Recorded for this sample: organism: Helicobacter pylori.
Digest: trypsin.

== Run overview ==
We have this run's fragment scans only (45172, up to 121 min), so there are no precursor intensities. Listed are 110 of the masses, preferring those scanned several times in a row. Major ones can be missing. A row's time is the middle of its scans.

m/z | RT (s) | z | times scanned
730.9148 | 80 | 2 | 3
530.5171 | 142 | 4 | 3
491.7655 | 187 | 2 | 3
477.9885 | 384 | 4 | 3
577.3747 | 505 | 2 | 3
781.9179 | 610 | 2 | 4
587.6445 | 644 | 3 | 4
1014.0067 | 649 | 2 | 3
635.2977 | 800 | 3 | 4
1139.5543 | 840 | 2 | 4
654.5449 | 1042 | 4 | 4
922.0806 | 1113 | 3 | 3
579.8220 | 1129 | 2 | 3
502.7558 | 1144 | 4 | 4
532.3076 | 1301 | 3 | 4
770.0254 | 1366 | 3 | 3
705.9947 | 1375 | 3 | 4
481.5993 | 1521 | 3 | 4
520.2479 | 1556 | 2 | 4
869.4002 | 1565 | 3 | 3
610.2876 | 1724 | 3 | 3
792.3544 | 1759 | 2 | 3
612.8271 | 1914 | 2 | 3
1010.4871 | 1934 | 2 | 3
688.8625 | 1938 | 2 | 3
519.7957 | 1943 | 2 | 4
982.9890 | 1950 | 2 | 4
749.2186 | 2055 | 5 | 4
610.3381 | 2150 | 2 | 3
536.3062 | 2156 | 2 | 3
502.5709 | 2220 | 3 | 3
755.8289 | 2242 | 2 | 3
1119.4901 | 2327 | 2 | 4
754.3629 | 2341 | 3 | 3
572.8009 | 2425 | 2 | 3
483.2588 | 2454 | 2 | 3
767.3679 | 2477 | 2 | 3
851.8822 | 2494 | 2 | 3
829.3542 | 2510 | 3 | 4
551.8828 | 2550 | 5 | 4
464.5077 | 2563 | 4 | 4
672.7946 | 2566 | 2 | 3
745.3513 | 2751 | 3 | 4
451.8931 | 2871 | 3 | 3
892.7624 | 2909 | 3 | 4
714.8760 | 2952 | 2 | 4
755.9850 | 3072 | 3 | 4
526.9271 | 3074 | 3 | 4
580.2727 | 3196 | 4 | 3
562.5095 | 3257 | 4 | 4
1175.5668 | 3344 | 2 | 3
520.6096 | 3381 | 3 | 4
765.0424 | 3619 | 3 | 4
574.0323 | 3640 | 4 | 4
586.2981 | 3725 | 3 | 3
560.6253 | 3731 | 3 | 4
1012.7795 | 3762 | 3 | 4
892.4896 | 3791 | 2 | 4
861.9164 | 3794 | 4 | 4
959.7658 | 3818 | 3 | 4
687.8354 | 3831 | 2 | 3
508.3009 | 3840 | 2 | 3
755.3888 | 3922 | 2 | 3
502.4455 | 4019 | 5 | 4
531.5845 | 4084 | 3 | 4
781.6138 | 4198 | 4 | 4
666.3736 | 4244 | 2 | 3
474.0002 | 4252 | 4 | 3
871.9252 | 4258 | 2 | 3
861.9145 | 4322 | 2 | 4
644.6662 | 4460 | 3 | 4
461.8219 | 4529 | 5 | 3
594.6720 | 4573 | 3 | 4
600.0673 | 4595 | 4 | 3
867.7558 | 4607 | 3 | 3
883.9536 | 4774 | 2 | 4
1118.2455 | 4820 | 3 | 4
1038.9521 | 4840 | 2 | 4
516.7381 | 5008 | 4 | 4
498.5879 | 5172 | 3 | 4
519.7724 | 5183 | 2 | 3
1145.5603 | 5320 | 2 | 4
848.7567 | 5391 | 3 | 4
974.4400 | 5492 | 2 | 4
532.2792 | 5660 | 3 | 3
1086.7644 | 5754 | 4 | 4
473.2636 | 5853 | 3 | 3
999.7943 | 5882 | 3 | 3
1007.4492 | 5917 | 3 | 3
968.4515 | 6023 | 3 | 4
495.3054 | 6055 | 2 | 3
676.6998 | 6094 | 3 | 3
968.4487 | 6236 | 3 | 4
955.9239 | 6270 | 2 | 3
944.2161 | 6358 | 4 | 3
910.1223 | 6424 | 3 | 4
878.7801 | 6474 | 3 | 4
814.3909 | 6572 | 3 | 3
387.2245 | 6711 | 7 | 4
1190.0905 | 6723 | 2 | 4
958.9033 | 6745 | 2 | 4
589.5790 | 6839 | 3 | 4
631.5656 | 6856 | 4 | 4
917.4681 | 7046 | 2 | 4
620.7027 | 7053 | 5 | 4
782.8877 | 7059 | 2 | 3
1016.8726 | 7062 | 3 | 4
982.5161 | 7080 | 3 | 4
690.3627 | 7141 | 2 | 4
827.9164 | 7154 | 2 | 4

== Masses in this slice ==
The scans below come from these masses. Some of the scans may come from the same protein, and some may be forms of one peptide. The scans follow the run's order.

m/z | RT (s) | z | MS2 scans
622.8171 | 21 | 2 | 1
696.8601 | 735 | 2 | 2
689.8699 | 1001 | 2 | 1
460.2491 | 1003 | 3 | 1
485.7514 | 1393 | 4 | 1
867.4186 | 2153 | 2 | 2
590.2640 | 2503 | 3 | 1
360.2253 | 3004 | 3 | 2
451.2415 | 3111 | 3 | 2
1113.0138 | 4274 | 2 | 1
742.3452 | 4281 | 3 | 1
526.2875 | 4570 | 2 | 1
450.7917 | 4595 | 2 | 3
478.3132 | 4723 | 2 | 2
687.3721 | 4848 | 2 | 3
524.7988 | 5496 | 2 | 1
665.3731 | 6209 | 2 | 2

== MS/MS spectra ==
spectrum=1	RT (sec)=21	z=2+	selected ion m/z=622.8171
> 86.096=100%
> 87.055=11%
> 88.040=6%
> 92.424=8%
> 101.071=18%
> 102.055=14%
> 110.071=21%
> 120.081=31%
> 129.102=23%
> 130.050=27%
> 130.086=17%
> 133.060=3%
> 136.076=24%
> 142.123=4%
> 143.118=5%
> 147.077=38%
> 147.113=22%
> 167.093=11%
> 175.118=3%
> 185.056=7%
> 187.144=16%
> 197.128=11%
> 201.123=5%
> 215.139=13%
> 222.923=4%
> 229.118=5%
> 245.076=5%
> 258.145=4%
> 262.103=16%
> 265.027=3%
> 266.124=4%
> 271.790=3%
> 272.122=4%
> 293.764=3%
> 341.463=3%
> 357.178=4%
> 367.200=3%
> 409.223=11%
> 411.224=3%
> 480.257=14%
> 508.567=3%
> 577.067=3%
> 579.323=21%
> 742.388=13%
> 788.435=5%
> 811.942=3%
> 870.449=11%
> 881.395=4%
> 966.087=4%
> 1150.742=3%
Ranking:
  TLH[Carbamidomethyl]AVYQLDQ, more likely than not, 75%
  [Carbamidomethyl]-TLHAVYQLDQ, less likely, 15%
The fragments leave the site open.
Source protein: Aspartokinase (lysC, O25827)
Assigned peaks, assuming the first:
147.08 → y1
262.10 → y2
215.14 → b2
409.22 → b3
480.26 → b4
579.32 → b5
742.39 → b6
870.45 → b7
130.05 → y1-NH3
245.08 → y2-NH3
357.18 → y3-H2O
197.13 → b2-H2O
187.14 → a2
201.12 → internal LD-CO
229.12 → internal LD
266.12 → internal H[Carbamidomethyl]A
86.10 → immonium L/I
88.04 → immonium D
101.07 → immonium Q
110.07 → immonium H
136.08 → immonium Y

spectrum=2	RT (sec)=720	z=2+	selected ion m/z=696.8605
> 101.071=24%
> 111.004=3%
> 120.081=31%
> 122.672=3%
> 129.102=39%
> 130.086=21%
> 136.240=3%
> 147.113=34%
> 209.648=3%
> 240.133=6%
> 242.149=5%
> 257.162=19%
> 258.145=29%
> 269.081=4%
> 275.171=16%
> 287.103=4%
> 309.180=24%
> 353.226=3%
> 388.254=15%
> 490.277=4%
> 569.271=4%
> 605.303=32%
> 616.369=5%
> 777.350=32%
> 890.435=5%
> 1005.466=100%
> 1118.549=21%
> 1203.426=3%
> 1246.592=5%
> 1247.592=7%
Ranking: unknown

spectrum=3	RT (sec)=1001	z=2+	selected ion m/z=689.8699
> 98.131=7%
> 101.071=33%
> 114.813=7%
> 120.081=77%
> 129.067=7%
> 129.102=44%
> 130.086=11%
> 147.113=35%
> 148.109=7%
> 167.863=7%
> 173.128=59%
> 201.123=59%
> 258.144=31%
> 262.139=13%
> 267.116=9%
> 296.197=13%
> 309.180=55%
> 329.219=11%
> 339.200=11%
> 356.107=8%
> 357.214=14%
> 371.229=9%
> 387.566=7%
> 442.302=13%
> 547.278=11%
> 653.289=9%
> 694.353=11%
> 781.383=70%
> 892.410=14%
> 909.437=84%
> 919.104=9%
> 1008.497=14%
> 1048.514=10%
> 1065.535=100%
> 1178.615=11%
Ranking:
  LSLGVQSFREDK, almost certain, 99%
Source protein: Heme chaperone HemW (EC574_04470, A0A438ZIF0)
Assigned peaks:
147.11 → y1
262.14 → y2
547.28 → y4
694.35 → y5
781.38 → y6
909.44 → y7
1008.50 → y8
1065.54 → y9
1178.62 → y10
201.12 → b2
371.23 → b4
129.10 → y1-H2O
130.09 → y1-NH3
892.41 → y7-NH3
1048.51 → y9-NH3
296.20 → b3-H2O
173.13 → a2
258.14 → internal SLG
357.21 → internal SLGV
101.07 → immonium Q
120.08 → immonium F

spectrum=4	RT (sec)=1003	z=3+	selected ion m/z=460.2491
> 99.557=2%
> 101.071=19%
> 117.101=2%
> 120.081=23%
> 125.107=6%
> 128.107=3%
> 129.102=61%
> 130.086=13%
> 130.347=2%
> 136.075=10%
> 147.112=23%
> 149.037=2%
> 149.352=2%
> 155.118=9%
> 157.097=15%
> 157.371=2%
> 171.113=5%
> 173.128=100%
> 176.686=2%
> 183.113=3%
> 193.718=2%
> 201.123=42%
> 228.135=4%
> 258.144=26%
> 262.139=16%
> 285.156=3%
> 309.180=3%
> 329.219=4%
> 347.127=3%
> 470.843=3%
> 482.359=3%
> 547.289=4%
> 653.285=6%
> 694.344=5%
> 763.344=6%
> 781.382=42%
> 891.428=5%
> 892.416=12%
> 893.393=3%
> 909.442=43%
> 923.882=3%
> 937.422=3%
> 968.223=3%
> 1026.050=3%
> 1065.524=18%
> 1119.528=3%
Same neutral mass as scan 3, at another charge and at about the same time. Shared peaks include scan 3's b2, y1, y2, y4, y5, y6, y7 and y9.
Ranking:
  LSLGVQSFREDK, almost certain, 99%
Source protein: Heme chaperone HemW (EC574_04470, A0A438ZIF0)
Assigned peaks:
147.11 → y1
262.14 → y2
547.29 → y4
694.34 → y5
781.38 → y6
909.44 → y7
1065.52 → y9
201.12 → b2
129.10 → y1-H2O
130.09 → y1-NH3
891.43 → y7-H2O
892.42 → y7-NH3
183.11 → b2-H2O
173.13 → a2
157.10 → internal GV
171.11 → internal LG
228.14 → internal VQ
258.14 → internal SLG
285.16 → internal GVQ
101.07 → immonium Q
120.08 → immonium F

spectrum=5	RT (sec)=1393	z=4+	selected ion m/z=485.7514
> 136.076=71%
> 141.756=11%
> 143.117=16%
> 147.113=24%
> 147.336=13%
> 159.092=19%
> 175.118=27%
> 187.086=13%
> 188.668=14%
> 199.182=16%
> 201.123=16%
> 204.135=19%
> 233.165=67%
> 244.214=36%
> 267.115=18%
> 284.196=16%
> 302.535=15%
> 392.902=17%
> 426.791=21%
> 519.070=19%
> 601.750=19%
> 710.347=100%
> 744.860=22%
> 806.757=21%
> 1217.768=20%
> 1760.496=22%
Ranking: none found

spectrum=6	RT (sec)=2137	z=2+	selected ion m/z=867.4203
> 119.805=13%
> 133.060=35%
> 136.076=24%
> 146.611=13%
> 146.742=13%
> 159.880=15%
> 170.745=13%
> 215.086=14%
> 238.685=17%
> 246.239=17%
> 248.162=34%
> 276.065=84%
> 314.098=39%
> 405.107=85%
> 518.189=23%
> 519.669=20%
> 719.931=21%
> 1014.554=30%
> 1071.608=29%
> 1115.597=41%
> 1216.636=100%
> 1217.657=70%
Ranking:
  DC[Carbamidomethyl]EITTEANPELITK, highly likely, 90%
Source protein: Heme chaperone HemW (EC574_04470, A0A438ZIF0)
Assigned peaks:
248.16 → y2
1014.55 → y9
1115.60 → y10
1216.64 → y11
276.07 → b2
405.11 → b3
518.19 → b4

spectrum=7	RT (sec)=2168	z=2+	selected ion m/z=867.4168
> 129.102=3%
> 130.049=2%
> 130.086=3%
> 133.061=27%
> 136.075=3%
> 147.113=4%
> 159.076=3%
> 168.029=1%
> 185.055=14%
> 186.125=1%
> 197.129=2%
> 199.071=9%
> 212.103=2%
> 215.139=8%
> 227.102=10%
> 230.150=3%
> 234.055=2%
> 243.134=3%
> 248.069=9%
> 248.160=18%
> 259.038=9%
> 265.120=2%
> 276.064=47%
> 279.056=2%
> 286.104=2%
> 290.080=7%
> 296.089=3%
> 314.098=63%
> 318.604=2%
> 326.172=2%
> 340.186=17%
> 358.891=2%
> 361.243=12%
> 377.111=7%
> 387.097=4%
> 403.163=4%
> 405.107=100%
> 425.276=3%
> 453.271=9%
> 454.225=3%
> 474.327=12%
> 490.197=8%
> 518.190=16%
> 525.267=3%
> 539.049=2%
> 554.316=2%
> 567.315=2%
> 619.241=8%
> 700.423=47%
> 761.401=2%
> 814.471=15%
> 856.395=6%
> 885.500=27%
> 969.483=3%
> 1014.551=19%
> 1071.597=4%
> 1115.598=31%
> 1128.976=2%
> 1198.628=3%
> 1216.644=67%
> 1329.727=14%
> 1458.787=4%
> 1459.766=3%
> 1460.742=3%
Same precursor as scan 6. Recurring here: scan 6's b2, b3, b4, y2, y9, y10 and y11.
Ranking:
  DC[Carbamidomethyl]EITTEANPELITK, almost certain, 99%
Source protein: Heme chaperone HemW (EC574_04470, A0A438ZIF0)
Assigned peaks:
147.11 → y1
248.16 → y2
361.24 → y3
474.33 → y4
700.42 → y6
814.47 → y7
885.50 → y8
1014.55 → y9
1115.60 → y10
1216.64 → y11
1329.73 → y12
1458.79 → y13
276.06 → b2
405.11 → b3
518.19 → b4
619.24 → b5
129.10 → y1-H2O
130.09 → y1-NH3
230.15 → y2-H2O
1198.63 → y11-H2O
387.10 → b3-H2O
248.07 → a2
377.11 → a3
490.20 → a4
197.13 → internal IT-H2O
212.10 → internal NP
215.14 → internal IT
227.10 → internal PE
243.13 → internal EI
290.08 → internal C[Carbamidomethyl]E
340.19 → internal PEL
403.16 → internal C[Carbamidomethyl]EI
453.27 → internal PELI
554.32 → internal PELIT

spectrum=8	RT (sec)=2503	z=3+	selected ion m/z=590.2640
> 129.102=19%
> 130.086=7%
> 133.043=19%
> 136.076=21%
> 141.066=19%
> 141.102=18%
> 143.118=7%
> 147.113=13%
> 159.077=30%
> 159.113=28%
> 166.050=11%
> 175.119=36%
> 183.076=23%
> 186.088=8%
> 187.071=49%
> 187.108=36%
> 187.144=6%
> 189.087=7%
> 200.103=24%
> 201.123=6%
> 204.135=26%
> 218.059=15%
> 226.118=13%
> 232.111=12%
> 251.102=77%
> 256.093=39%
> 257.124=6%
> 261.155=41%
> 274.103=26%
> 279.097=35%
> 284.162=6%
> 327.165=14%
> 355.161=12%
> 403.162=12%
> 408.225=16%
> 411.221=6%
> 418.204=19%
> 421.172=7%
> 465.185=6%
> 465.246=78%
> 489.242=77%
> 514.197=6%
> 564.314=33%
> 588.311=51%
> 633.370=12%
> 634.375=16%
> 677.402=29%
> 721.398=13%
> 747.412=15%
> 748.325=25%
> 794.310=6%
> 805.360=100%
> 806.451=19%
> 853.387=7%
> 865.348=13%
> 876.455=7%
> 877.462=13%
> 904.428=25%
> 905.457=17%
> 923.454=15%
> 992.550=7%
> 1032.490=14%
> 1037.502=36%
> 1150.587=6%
Ranking:
  DYLGC[Carbamidomethyl]GAGAVGC[Carbamidomethyl]VANER, almost certain, 99%
Source protein: Heme chaperone HemW (EC574_04470, A0A438ZIF0)
Assigned peaks:
175.12 → y1
418.20 → y3
489.24 → y4
588.31 → y5
805.36 → y7
904.43 → y8
1032.49 → y10
279.10 → b2
794.31 → b8
865.35 → b9
251.10 → a2
186.09 → internal GAG
200.10 → internal AGA
257.12 → internal GAGA
133.04 → immonium C(cam)
136.08 → immonium Y

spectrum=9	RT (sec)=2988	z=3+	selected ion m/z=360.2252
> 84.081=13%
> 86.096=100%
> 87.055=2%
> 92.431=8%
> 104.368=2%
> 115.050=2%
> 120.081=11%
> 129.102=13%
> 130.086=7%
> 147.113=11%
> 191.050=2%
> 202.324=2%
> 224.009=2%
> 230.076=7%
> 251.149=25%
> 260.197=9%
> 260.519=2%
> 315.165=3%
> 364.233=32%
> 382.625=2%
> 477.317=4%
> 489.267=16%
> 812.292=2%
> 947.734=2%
Ranking:
  IHLILGGDIK, almost certain, 99%
Source protein: UDP-N-acetylmuramoylalanine--D-glutamate ligase (murD, O25236)
Assigned peaks:
147.11 → y1
260.20 → y2
489.27 → y5
251.15 → b2
364.23 → b3
477.32 → b4
129.10 → y1-H2O
130.09 → y1-NH3
87.06 → internal GG-CO
115.05 → internal GG
230.08 → internal GGD
84.08 → immonium K-NH3
86.10 → immonium L/I

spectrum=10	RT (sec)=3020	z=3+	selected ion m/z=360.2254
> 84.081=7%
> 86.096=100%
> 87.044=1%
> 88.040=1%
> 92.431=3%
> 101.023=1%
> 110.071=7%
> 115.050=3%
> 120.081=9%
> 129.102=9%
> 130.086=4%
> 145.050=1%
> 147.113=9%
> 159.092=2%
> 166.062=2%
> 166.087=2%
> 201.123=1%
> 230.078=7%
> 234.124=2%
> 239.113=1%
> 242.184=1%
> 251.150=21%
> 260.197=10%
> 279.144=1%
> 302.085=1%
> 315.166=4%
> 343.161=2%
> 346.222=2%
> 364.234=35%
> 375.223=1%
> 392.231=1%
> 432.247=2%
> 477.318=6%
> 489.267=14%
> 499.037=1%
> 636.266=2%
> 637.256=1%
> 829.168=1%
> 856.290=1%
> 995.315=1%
The same precursor as scan 9. Recurring here: that scan's b2, b3, b4, y1, y2 and y5.
Ranking:
  IHLILGGDIK, almost certain, 99%
Source protein: UDP-N-acetylmuramoylalanine--D-glutamate ligase (murD, O25236)
Assigned peaks:
147.11 → y1
260.20 → y2
375.22 → y3
432.25 → y4
489.27 → y5
251.15 → b2
364.23 → b3
477.32 → b4
129.10 → y1-H2O
130.09 → y1-NH3
242.18 → y2-H2O
346.22 → b3-H2O
115.05 → internal GG
230.08 → internal GGD
343.16 → internal LGGD
84.08 → immonium K-NH3
86.10 → immonium L/I
88.04 → immonium D
110.07 → immonium H

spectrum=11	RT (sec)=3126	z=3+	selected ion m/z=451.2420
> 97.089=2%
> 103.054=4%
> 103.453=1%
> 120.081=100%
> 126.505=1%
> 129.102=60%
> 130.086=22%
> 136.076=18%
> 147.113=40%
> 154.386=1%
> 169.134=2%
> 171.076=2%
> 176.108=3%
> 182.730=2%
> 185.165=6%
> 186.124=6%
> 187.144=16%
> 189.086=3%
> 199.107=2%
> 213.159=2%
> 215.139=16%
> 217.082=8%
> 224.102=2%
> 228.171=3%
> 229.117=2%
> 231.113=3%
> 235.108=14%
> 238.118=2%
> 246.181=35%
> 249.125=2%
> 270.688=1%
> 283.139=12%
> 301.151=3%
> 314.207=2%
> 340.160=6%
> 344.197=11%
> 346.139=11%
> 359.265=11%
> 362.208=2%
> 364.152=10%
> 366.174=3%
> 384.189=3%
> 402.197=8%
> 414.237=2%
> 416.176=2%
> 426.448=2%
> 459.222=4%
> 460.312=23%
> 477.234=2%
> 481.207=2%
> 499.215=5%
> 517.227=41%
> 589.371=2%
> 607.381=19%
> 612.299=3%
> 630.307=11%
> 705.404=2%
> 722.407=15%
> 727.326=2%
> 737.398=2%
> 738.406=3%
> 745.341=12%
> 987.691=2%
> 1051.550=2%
Ranking:
  DGKTDLDFTIVK, almost certain, 99%
Source protein: Aspartokinase (lysC, O25827)
Assigned peaks:
147.11 → y1
246.18 → y2
359.27 → y3
460.31 → y4
607.38 → y5
722.41 → y6
301.15 → b3
402.20 → b4
517.23 → b5
630.31 → b6
745.34 → b7
129.10 → y1-H2O
130.09 → y1-NH3
228.17 → y2-H2O
589.37 → y5-H2O
283.14 → b3-H2O
384.19 → b4-H2O
499.22 → b5-H2O
612.30 → b6-H2O
727.33 → b7-H2O
185.17 → internal IV-CO
186.12 → internal GK
187.14 → internal TI-CO
189.09 → internal TD-CO
213.16 → internal IV
215.14 → internal TI
217.08 → internal TD
229.12 → internal DL
231.11 → internal FT-H2O
249.13 → internal FT
314.21 → internal TIV
344.20 → internal FTI-H2O
346.14 → internal DFT-H2O
362.21 → internal FTI
364.15 → internal DFT
477.23 → internal LDFT
120.08 → immonium F

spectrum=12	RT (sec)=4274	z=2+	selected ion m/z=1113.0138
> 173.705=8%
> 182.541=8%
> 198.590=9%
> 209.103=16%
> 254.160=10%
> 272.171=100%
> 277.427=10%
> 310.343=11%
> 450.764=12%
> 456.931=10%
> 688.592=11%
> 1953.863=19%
Ranking:
  AHLC[Carbamidomethyl]EIYTDVDGVYTTDPR, about even, 60%
Source protein: Aspartokinase (lysC, O25827), if the peptide is right
Assigned peaks:
272.17 → y2
209.10 → b2
1953.86 → b17
254.16 → y2-H2O

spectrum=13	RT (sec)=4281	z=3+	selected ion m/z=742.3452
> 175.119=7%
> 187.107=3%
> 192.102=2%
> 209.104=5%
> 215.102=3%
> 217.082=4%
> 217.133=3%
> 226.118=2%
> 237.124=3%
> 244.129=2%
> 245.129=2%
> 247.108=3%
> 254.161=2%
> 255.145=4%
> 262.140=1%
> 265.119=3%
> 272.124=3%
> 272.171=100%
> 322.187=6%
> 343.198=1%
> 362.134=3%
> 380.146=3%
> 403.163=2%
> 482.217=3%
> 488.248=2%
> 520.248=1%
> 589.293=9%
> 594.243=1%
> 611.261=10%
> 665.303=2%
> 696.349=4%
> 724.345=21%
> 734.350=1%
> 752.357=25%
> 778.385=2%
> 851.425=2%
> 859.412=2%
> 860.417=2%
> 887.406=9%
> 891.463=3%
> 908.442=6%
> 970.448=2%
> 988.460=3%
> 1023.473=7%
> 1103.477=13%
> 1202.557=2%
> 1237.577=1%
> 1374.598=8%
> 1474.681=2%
Ranking:
  AHLC[Carbamidomethyl]EIYTDVDGVYTTDPR, almost certain, 99%
Source protein: Aspartokinase (lysC, O25827)
Assigned peaks:
175.12 → y1
272.17 → y2
488.25 → y4
589.29 → y5
752.36 → y6
851.43 → y7
908.44 → y8
1023.47 → y9
1237.58 → y11
209.10 → b2
322.19 → b3
482.22 → b4
611.26 → b5
724.35 → b6
887.41 → b7
988.46 → b8
1103.48 → b9
1202.56 → b10
1374.60 → b12
254.16 → y2-H2O
255.15 → y2-NH3
734.35 → y6-H2O
970.45 → b8-H2O
696.35 → a6
859.41 → a7
187.11 → internal DV-CO
215.10 → internal DV
217.08 → internal TD
237.12 → internal YT-CO
247.11 → internal YT-H2O
265.12 → internal YT
272.12 → internal VDG
362.13 → internal YTD-H2O
380.15 → internal YTD
403.16 → internal LC[Carbamidomethyl]E
860.42 → a7+i

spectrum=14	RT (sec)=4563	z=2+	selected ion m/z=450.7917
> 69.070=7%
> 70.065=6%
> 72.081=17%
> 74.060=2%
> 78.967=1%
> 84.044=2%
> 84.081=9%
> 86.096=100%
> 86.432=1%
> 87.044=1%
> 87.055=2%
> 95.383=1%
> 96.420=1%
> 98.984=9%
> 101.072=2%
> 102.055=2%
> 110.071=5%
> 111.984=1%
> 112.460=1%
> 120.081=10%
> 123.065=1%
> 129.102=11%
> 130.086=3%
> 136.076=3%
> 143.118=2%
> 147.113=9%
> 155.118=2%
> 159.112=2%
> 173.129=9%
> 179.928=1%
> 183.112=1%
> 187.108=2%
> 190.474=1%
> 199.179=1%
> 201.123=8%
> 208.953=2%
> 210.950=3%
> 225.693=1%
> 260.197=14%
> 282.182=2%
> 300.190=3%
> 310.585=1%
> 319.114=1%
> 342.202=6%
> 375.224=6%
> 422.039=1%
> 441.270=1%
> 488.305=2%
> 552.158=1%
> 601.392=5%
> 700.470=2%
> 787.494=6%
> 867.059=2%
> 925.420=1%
Ranking:
  ISVLIDIK, almost certain, 99%
Source protein: Aspartokinase (lysC, O25827)
Assigned peaks:
147.11 → y1
260.20 → y2
375.22 → y3
488.31 → y4
601.39 → y5
787.49 → y7
201.12 → b2
300.19 → b3
129.10 → y1-H2O
130.09 → y1-NH3
183.11 → b2-H2O
282.18 → b3-H2O
173.13 → a2
159.11 → internal SV-CO
187.11 → internal SV
342.20 → internal LID
441.27 → internal VLID
72.08 → immonium V
84.08 → immonium K-NH3
86.10 → immonium L/I

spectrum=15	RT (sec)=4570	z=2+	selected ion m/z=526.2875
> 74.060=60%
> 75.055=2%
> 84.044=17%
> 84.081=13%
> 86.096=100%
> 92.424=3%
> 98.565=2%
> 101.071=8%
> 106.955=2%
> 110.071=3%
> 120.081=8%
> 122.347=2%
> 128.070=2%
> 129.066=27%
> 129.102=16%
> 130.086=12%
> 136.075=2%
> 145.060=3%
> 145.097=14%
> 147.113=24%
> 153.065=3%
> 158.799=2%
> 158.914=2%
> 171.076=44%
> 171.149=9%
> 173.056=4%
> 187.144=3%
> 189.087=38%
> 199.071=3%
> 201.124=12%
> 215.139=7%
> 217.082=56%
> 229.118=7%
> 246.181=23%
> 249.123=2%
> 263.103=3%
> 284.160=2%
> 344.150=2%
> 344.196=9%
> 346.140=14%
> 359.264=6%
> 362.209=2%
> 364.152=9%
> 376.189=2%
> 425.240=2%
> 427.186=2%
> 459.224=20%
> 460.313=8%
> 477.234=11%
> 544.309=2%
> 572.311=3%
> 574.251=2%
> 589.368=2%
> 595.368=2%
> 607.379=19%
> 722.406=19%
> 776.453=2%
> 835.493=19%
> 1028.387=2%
Relative to scan 11, this peptide measures about 300.14 Da lighter. Recurring here: scan 11's y1, y2, y3, y4, y5 and y6. Moved by the same mass: scan 11's b5 to 217.08 (b2 here).
Ranking:
  TDLDFTIVK, almost certain, 99%
Source protein: Aspartokinase (lysC, O25827)
Assigned peaks:
147.11 → y1
246.18 → y2
359.26 → y3
460.31 → y4
607.38 → y5
722.41 → y6
835.49 → y7
217.08 → b2
129.10 → y1-H2O
130.09 → y1-NH3
589.37 → y5-H2O
199.07 → b2-H2O
427.19 → b4-H2O
574.25 → b5-H2O
74.06 → a1
189.09 → a2
187.14 → internal TI-CO
201.12 → internal DL-CO
215.14 → internal TI
229.12 → internal DL
249.12 → internal FT
263.10 → internal DF
344.20 → internal FTI-H2O
346.14 → internal DFT-H2O
362.21 → internal FTI
364.15 → internal DFT
376.19 → internal LDF
477.23 → internal LDFT
84.08 → immonium K-NH3
86.10 → immonium L/I
120.08 → immonium F

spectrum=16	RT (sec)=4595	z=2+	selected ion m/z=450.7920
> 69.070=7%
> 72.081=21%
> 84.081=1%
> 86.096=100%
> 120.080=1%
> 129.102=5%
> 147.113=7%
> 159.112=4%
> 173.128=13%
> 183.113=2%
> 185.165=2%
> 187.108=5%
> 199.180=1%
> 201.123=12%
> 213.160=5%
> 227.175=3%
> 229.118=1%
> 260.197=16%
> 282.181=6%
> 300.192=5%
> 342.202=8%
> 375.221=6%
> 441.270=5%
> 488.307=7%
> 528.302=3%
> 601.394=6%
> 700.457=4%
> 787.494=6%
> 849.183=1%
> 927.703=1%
Same precursor as scan 14. Recurring here: scan 14's b2, b3, y1, y2, y3, y4, y5 and y7.
Ranking:
  ISVLIDIK, almost certain, 99%
Source protein: Aspartokinase (lysC, O25827)
Assigned peaks:
147.11 → y1
260.20 → y2
375.22 → y3
488.31 → y4
601.39 → y5
700.46 → y6
787.49 → y7
201.12 → b2
300.19 → b3
129.10 → y1-H2O
183.11 → b2-H2O
282.18 → b3-H2O
173.13 → a2
159.11 → internal SV-CO
185.17 → internal VL-CO
187.11 → internal SV
199.18 → internal LI-CO
213.16 → internal VL
227.18 → internal LI
229.12 → internal ID
342.20 → internal LID
441.27 → internal VLID
72.08 → immonium V
84.08 → immonium K-NH3
86.10 → immonium L/I

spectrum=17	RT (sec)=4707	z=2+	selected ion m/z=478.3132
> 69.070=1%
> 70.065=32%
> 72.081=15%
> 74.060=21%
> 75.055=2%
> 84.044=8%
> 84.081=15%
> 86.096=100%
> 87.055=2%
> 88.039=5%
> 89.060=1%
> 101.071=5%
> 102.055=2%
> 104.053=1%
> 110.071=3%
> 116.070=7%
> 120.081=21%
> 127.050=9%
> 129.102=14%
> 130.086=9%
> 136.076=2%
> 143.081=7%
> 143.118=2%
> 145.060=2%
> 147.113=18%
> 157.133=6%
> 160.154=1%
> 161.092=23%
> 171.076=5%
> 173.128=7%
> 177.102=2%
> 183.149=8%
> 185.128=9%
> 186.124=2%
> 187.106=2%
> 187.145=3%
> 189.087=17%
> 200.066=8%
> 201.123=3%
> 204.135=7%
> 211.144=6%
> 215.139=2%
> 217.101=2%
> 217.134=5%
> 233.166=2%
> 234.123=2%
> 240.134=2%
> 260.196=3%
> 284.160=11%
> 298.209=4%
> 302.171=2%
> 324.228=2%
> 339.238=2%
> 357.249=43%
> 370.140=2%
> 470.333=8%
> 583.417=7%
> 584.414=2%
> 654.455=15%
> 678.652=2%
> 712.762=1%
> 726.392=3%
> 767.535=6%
Ranking:
  TSLAILPLK, almost certain, 99%
Source protein: UDP-N-acetylmuramoylalanine--D-glutamate ligase (murD, O25236)
Assigned peaks:
147.11 → y1
260.20 → y2
357.25 → y3
470.33 → y4
583.42 → y5
654.46 → y6
767.54 → y7
189.09 → b2
302.17 → b3
129.10 → y1-H2O
130.09 → y1-NH3
339.24 → y3-H2O
171.08 → b2-H2O
284.16 → b3-H2O
74.06 → a1
161.09 → a2
157.13 → internal LA-CO
173.13 → internal SL-CO
183.15 → internal LP-CO
185.13 → internal LA
201.12 → internal SL
211.14 → internal LP
298.21 → internal LAI
324.23 → internal ILP
70.07 → immonium P
84.08 → immonium K-NH3
86.10 → immonium L/I

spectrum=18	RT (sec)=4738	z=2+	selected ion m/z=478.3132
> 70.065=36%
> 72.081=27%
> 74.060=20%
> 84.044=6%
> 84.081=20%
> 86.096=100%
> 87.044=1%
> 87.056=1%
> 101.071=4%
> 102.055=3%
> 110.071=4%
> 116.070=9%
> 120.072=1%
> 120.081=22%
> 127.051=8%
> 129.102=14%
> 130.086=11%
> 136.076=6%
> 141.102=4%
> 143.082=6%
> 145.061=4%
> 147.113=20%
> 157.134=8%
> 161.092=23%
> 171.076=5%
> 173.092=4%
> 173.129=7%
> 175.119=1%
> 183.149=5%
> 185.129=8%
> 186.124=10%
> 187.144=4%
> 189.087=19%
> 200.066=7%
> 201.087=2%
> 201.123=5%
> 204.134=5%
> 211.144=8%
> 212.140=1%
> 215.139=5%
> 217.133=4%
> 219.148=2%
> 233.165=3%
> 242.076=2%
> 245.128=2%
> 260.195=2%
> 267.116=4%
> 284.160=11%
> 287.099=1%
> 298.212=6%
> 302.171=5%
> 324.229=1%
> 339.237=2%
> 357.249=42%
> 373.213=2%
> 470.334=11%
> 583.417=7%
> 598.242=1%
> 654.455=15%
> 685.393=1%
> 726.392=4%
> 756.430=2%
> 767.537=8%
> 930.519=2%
The same precursor as scan 17. The peaks in common include that scan's b3, y1, y2, y3, y4, y5, y6 and y7.
Ranking:
  TSLAILPLK, almost certain, 99%
Source protein: UDP-N-acetylmuramoylalanine--D-glutamate ligase (murD, O25236)
Assigned peaks:
147.11 → y1
260.20 → y2
357.25 → y3
470.33 → y4
583.42 → y5
654.46 → y6
767.54 → y7
189.09 → b2
302.17 → b3
129.10 → y1-H2O
130.09 → y1-NH3
339.24 → y3-H2O
171.08 → b2-H2O
284.16 → b3-H2O
74.06 → a1
161.09 → a2
157.13 → internal LA-CO
173.13 → internal SL-CO
183.15 → internal LP-CO
185.13 → internal LA
201.12 → internal SL
211.14 → internal LP
298.21 → internal LAI
324.23 → internal ILP
70.07 → immonium P
84.08 → immonium K-NH3
86.10 → immonium L/I

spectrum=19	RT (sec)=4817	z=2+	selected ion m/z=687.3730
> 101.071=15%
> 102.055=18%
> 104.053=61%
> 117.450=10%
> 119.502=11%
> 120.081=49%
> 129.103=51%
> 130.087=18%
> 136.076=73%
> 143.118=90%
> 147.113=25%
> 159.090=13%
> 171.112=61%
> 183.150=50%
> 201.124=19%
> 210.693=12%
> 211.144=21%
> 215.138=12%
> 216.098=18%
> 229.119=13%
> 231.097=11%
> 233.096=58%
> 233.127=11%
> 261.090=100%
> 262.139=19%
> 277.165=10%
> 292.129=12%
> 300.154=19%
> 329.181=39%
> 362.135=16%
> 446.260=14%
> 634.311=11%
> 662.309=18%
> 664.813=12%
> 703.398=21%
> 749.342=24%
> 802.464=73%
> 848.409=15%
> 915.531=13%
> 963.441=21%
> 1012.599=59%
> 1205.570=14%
Ranking:
  METPIVSGIALDK, almost certain, 99%
Source protein: Aspartokinase (lysC, O25827)
Assigned peaks:
147.11 → y1
262.14 → y2
446.26 → y4
703.40 → y7
802.46 → y8
1012.60 → y10
261.09 → b2
362.14 → b3
129.10 → y1-H2O
130.09 → y1-NH3
233.10 → a2
300.15 → internal ALD
329.18 → internal SGIA
102.06 → immonium E
104.05 → immonium M

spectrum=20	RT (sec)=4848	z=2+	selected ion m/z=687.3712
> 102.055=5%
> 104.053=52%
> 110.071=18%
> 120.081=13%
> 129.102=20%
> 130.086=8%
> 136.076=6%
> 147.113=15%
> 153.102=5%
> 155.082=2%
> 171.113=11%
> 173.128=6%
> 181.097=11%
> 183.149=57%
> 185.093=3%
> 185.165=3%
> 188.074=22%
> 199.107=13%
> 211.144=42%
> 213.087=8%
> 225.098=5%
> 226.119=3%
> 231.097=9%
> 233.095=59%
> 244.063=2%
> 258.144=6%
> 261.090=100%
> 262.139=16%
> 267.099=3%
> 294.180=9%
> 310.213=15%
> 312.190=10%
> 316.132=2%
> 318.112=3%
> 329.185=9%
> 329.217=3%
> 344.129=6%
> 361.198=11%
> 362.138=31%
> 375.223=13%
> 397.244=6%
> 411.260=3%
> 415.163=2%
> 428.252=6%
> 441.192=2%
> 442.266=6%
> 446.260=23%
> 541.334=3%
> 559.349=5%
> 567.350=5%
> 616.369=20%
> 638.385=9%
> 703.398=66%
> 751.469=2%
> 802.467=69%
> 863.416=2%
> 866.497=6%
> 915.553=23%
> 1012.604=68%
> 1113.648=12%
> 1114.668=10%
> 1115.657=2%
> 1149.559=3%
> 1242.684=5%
Same precursor as scan 19. Shared peaks include that scan's b2, b3, y1, y2, y4, y7, y8 and y10.
Ranking:
  METPIVSGIALDK, almost certain, 99%
Source protein: Aspartokinase (lysC, O25827)
Assigned peaks:
147.11 → y1
262.14 → y2
375.22 → y3
446.26 → y4
559.35 → y5
616.37 → y6
703.40 → y7
802.47 → y8
915.55 → y9
1012.60 → y10
1113.65 → y11
1242.68 → y12
261.09 → b2
362.14 → b3
129.10 → y1-H2O
130.09 → y1-NH3
428.25 → y4-H2O
541.33 → y5-H2O
344.13 → b3-H2O
233.10 → a2
171.11 → internal GI
181.10 → internal TP-H2O
183.15 → internal PI-CO
199.11 → internal TP
211.14 → internal PI
213.09 → internal ET-H2O
231.10 → internal ET
258.14 → internal SGI
294.18 → internal TPI-H2O
310.21 → internal PIV
312.19 → internal TPI
397.24 → internal PIVS
411.26 → internal TPIV
567.35 → internal PIVSGI
102.06 → immonium E
104.05 → immonium M

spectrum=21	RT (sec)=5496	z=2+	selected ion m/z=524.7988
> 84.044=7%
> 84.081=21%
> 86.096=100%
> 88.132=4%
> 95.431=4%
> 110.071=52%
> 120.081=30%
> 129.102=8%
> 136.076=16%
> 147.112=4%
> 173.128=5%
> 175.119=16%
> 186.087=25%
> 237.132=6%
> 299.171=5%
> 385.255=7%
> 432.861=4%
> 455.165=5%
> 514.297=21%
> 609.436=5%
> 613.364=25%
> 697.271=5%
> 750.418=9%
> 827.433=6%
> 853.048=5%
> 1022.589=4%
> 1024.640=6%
Ranking:
  NAIHLPLDR, highly likely, 95%
Source protein: Toprim domain-containing protein (P1_ICEHptfs4b_30, A0A060CTZ8)
Assigned peaks:
175.12 → y1
613.36 → y5
750.42 → y6
186.09 → b2
299.17 → b3
86.10 → immonium L/I
110.07 → immonium H

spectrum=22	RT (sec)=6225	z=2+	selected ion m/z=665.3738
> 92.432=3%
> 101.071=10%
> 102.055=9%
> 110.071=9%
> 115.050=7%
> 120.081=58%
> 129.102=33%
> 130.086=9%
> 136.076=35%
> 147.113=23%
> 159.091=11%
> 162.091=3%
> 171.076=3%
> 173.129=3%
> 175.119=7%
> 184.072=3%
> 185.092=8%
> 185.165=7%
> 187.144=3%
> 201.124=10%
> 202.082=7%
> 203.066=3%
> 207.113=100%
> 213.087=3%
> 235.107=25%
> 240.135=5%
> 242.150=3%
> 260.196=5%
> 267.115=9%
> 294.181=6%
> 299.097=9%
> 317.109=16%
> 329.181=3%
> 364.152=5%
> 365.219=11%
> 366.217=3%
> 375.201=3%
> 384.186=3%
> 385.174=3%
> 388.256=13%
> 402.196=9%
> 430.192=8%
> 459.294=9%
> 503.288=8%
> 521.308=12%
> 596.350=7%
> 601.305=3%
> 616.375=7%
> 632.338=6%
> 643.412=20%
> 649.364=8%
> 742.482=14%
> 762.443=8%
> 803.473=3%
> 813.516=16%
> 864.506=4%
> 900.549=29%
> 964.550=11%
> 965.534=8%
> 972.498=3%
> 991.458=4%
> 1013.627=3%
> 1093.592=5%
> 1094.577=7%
Ranking:
  GGSDLSAVALAGALK, almost certain, 99%
Source protein: Aspartokinase (lysC, O25827)
Assigned peaks:
147.11 → y1
260.20 → y2
388.26 → y4
459.29 → y5
643.41 → y7
742.48 → y8
813.52 → y9
900.55 → y10
1013.63 → y11
115.05 → b2
202.08 → b3
317.11 → b4
430.19 → b5
129.10 → y1-H2O
130.09 → y1-NH3
184.07 → b3-H2O
299.10 → b4-H2O
402.20 → a5
242.15 → internal AVA
329.18 → internal SAVA
Likely co-fragmented peptide: SFETTIQGVAFK [z=2] - b2 235.11, y2 294.18, b3 364.15, y3 365.22, y5 521.31, y6 649.36, y9 964.55, y10 1093.59

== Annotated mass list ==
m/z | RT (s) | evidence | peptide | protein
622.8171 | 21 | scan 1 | TLH[Carbamidomethyl]AVYQLDQ (site uncertain) | lysC
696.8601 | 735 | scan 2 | unknown | -
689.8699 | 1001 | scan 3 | LSLGVQSFREDK | Heme chaperone HemW (A0A438ZIF0)
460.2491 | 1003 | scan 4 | LSLGVQSFREDK | Heme chaperone HemW (A0A438ZIF0)
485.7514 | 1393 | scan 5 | unknown | -
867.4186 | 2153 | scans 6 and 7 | DC[Carbamidomethyl]EITTEANPELITK | Heme chaperone HemW (A0A438ZIF0)
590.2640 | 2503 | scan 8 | DYLGC[Carbamidomethyl]GAGAVGC[Carbamidomethyl]VANER | Heme chaperone HemW (A0A438ZIF0)
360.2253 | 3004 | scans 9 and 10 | IHLILGGDIK | murD
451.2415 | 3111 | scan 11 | DGKTDLDFTIVK | lysC
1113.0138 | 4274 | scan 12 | AHLC[Carbamidomethyl]EIYTDVDGVYTTDPR (uncertain) | lysC, if the peptide is right
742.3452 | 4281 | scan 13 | AHLC[Carbamidomethyl]EIYTDVDGVYTTDPR | lysC
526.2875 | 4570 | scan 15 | TDLDFTIVK | lysC
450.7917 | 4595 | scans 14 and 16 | ISVLIDIK | lysC
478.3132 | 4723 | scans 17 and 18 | TSLAILPLK | murD
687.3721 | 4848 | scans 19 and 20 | METPIVSGIALDK | lysC
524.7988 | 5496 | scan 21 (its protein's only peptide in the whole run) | NAIHLPLDR | Toprim domain-containing protein (A0A060CTZ8) (rests on one peptide)
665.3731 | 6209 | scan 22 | GGSDLSAVALAGALK | lysC

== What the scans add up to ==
- Scans 1, 11, 13, 14, 15, 16, 19, 20 and 22: 7 peptides of Aspartokinase (lysC, O25827). These scans cover residues 150-183, 250-262, 303-314, 381-388 and 396-405 of its 405 residues. Scan 12 may belong here too.
- Scans 3, 4, 6, 7 and 8: 3 peptides of Heme chaperone HemW (EC574_04470, A0A438ZIF0). These scans cover residues 92-106, 120-131 and 252-268 of its 352 residues.
- Scans 9, 10, 17 and 18: 2 peptides of UDP-N-acetylmuramoylalanine--D-glutamate ligase (murD, O25236). These scans cover residues 196-204 and 322-331 of its 422 residues.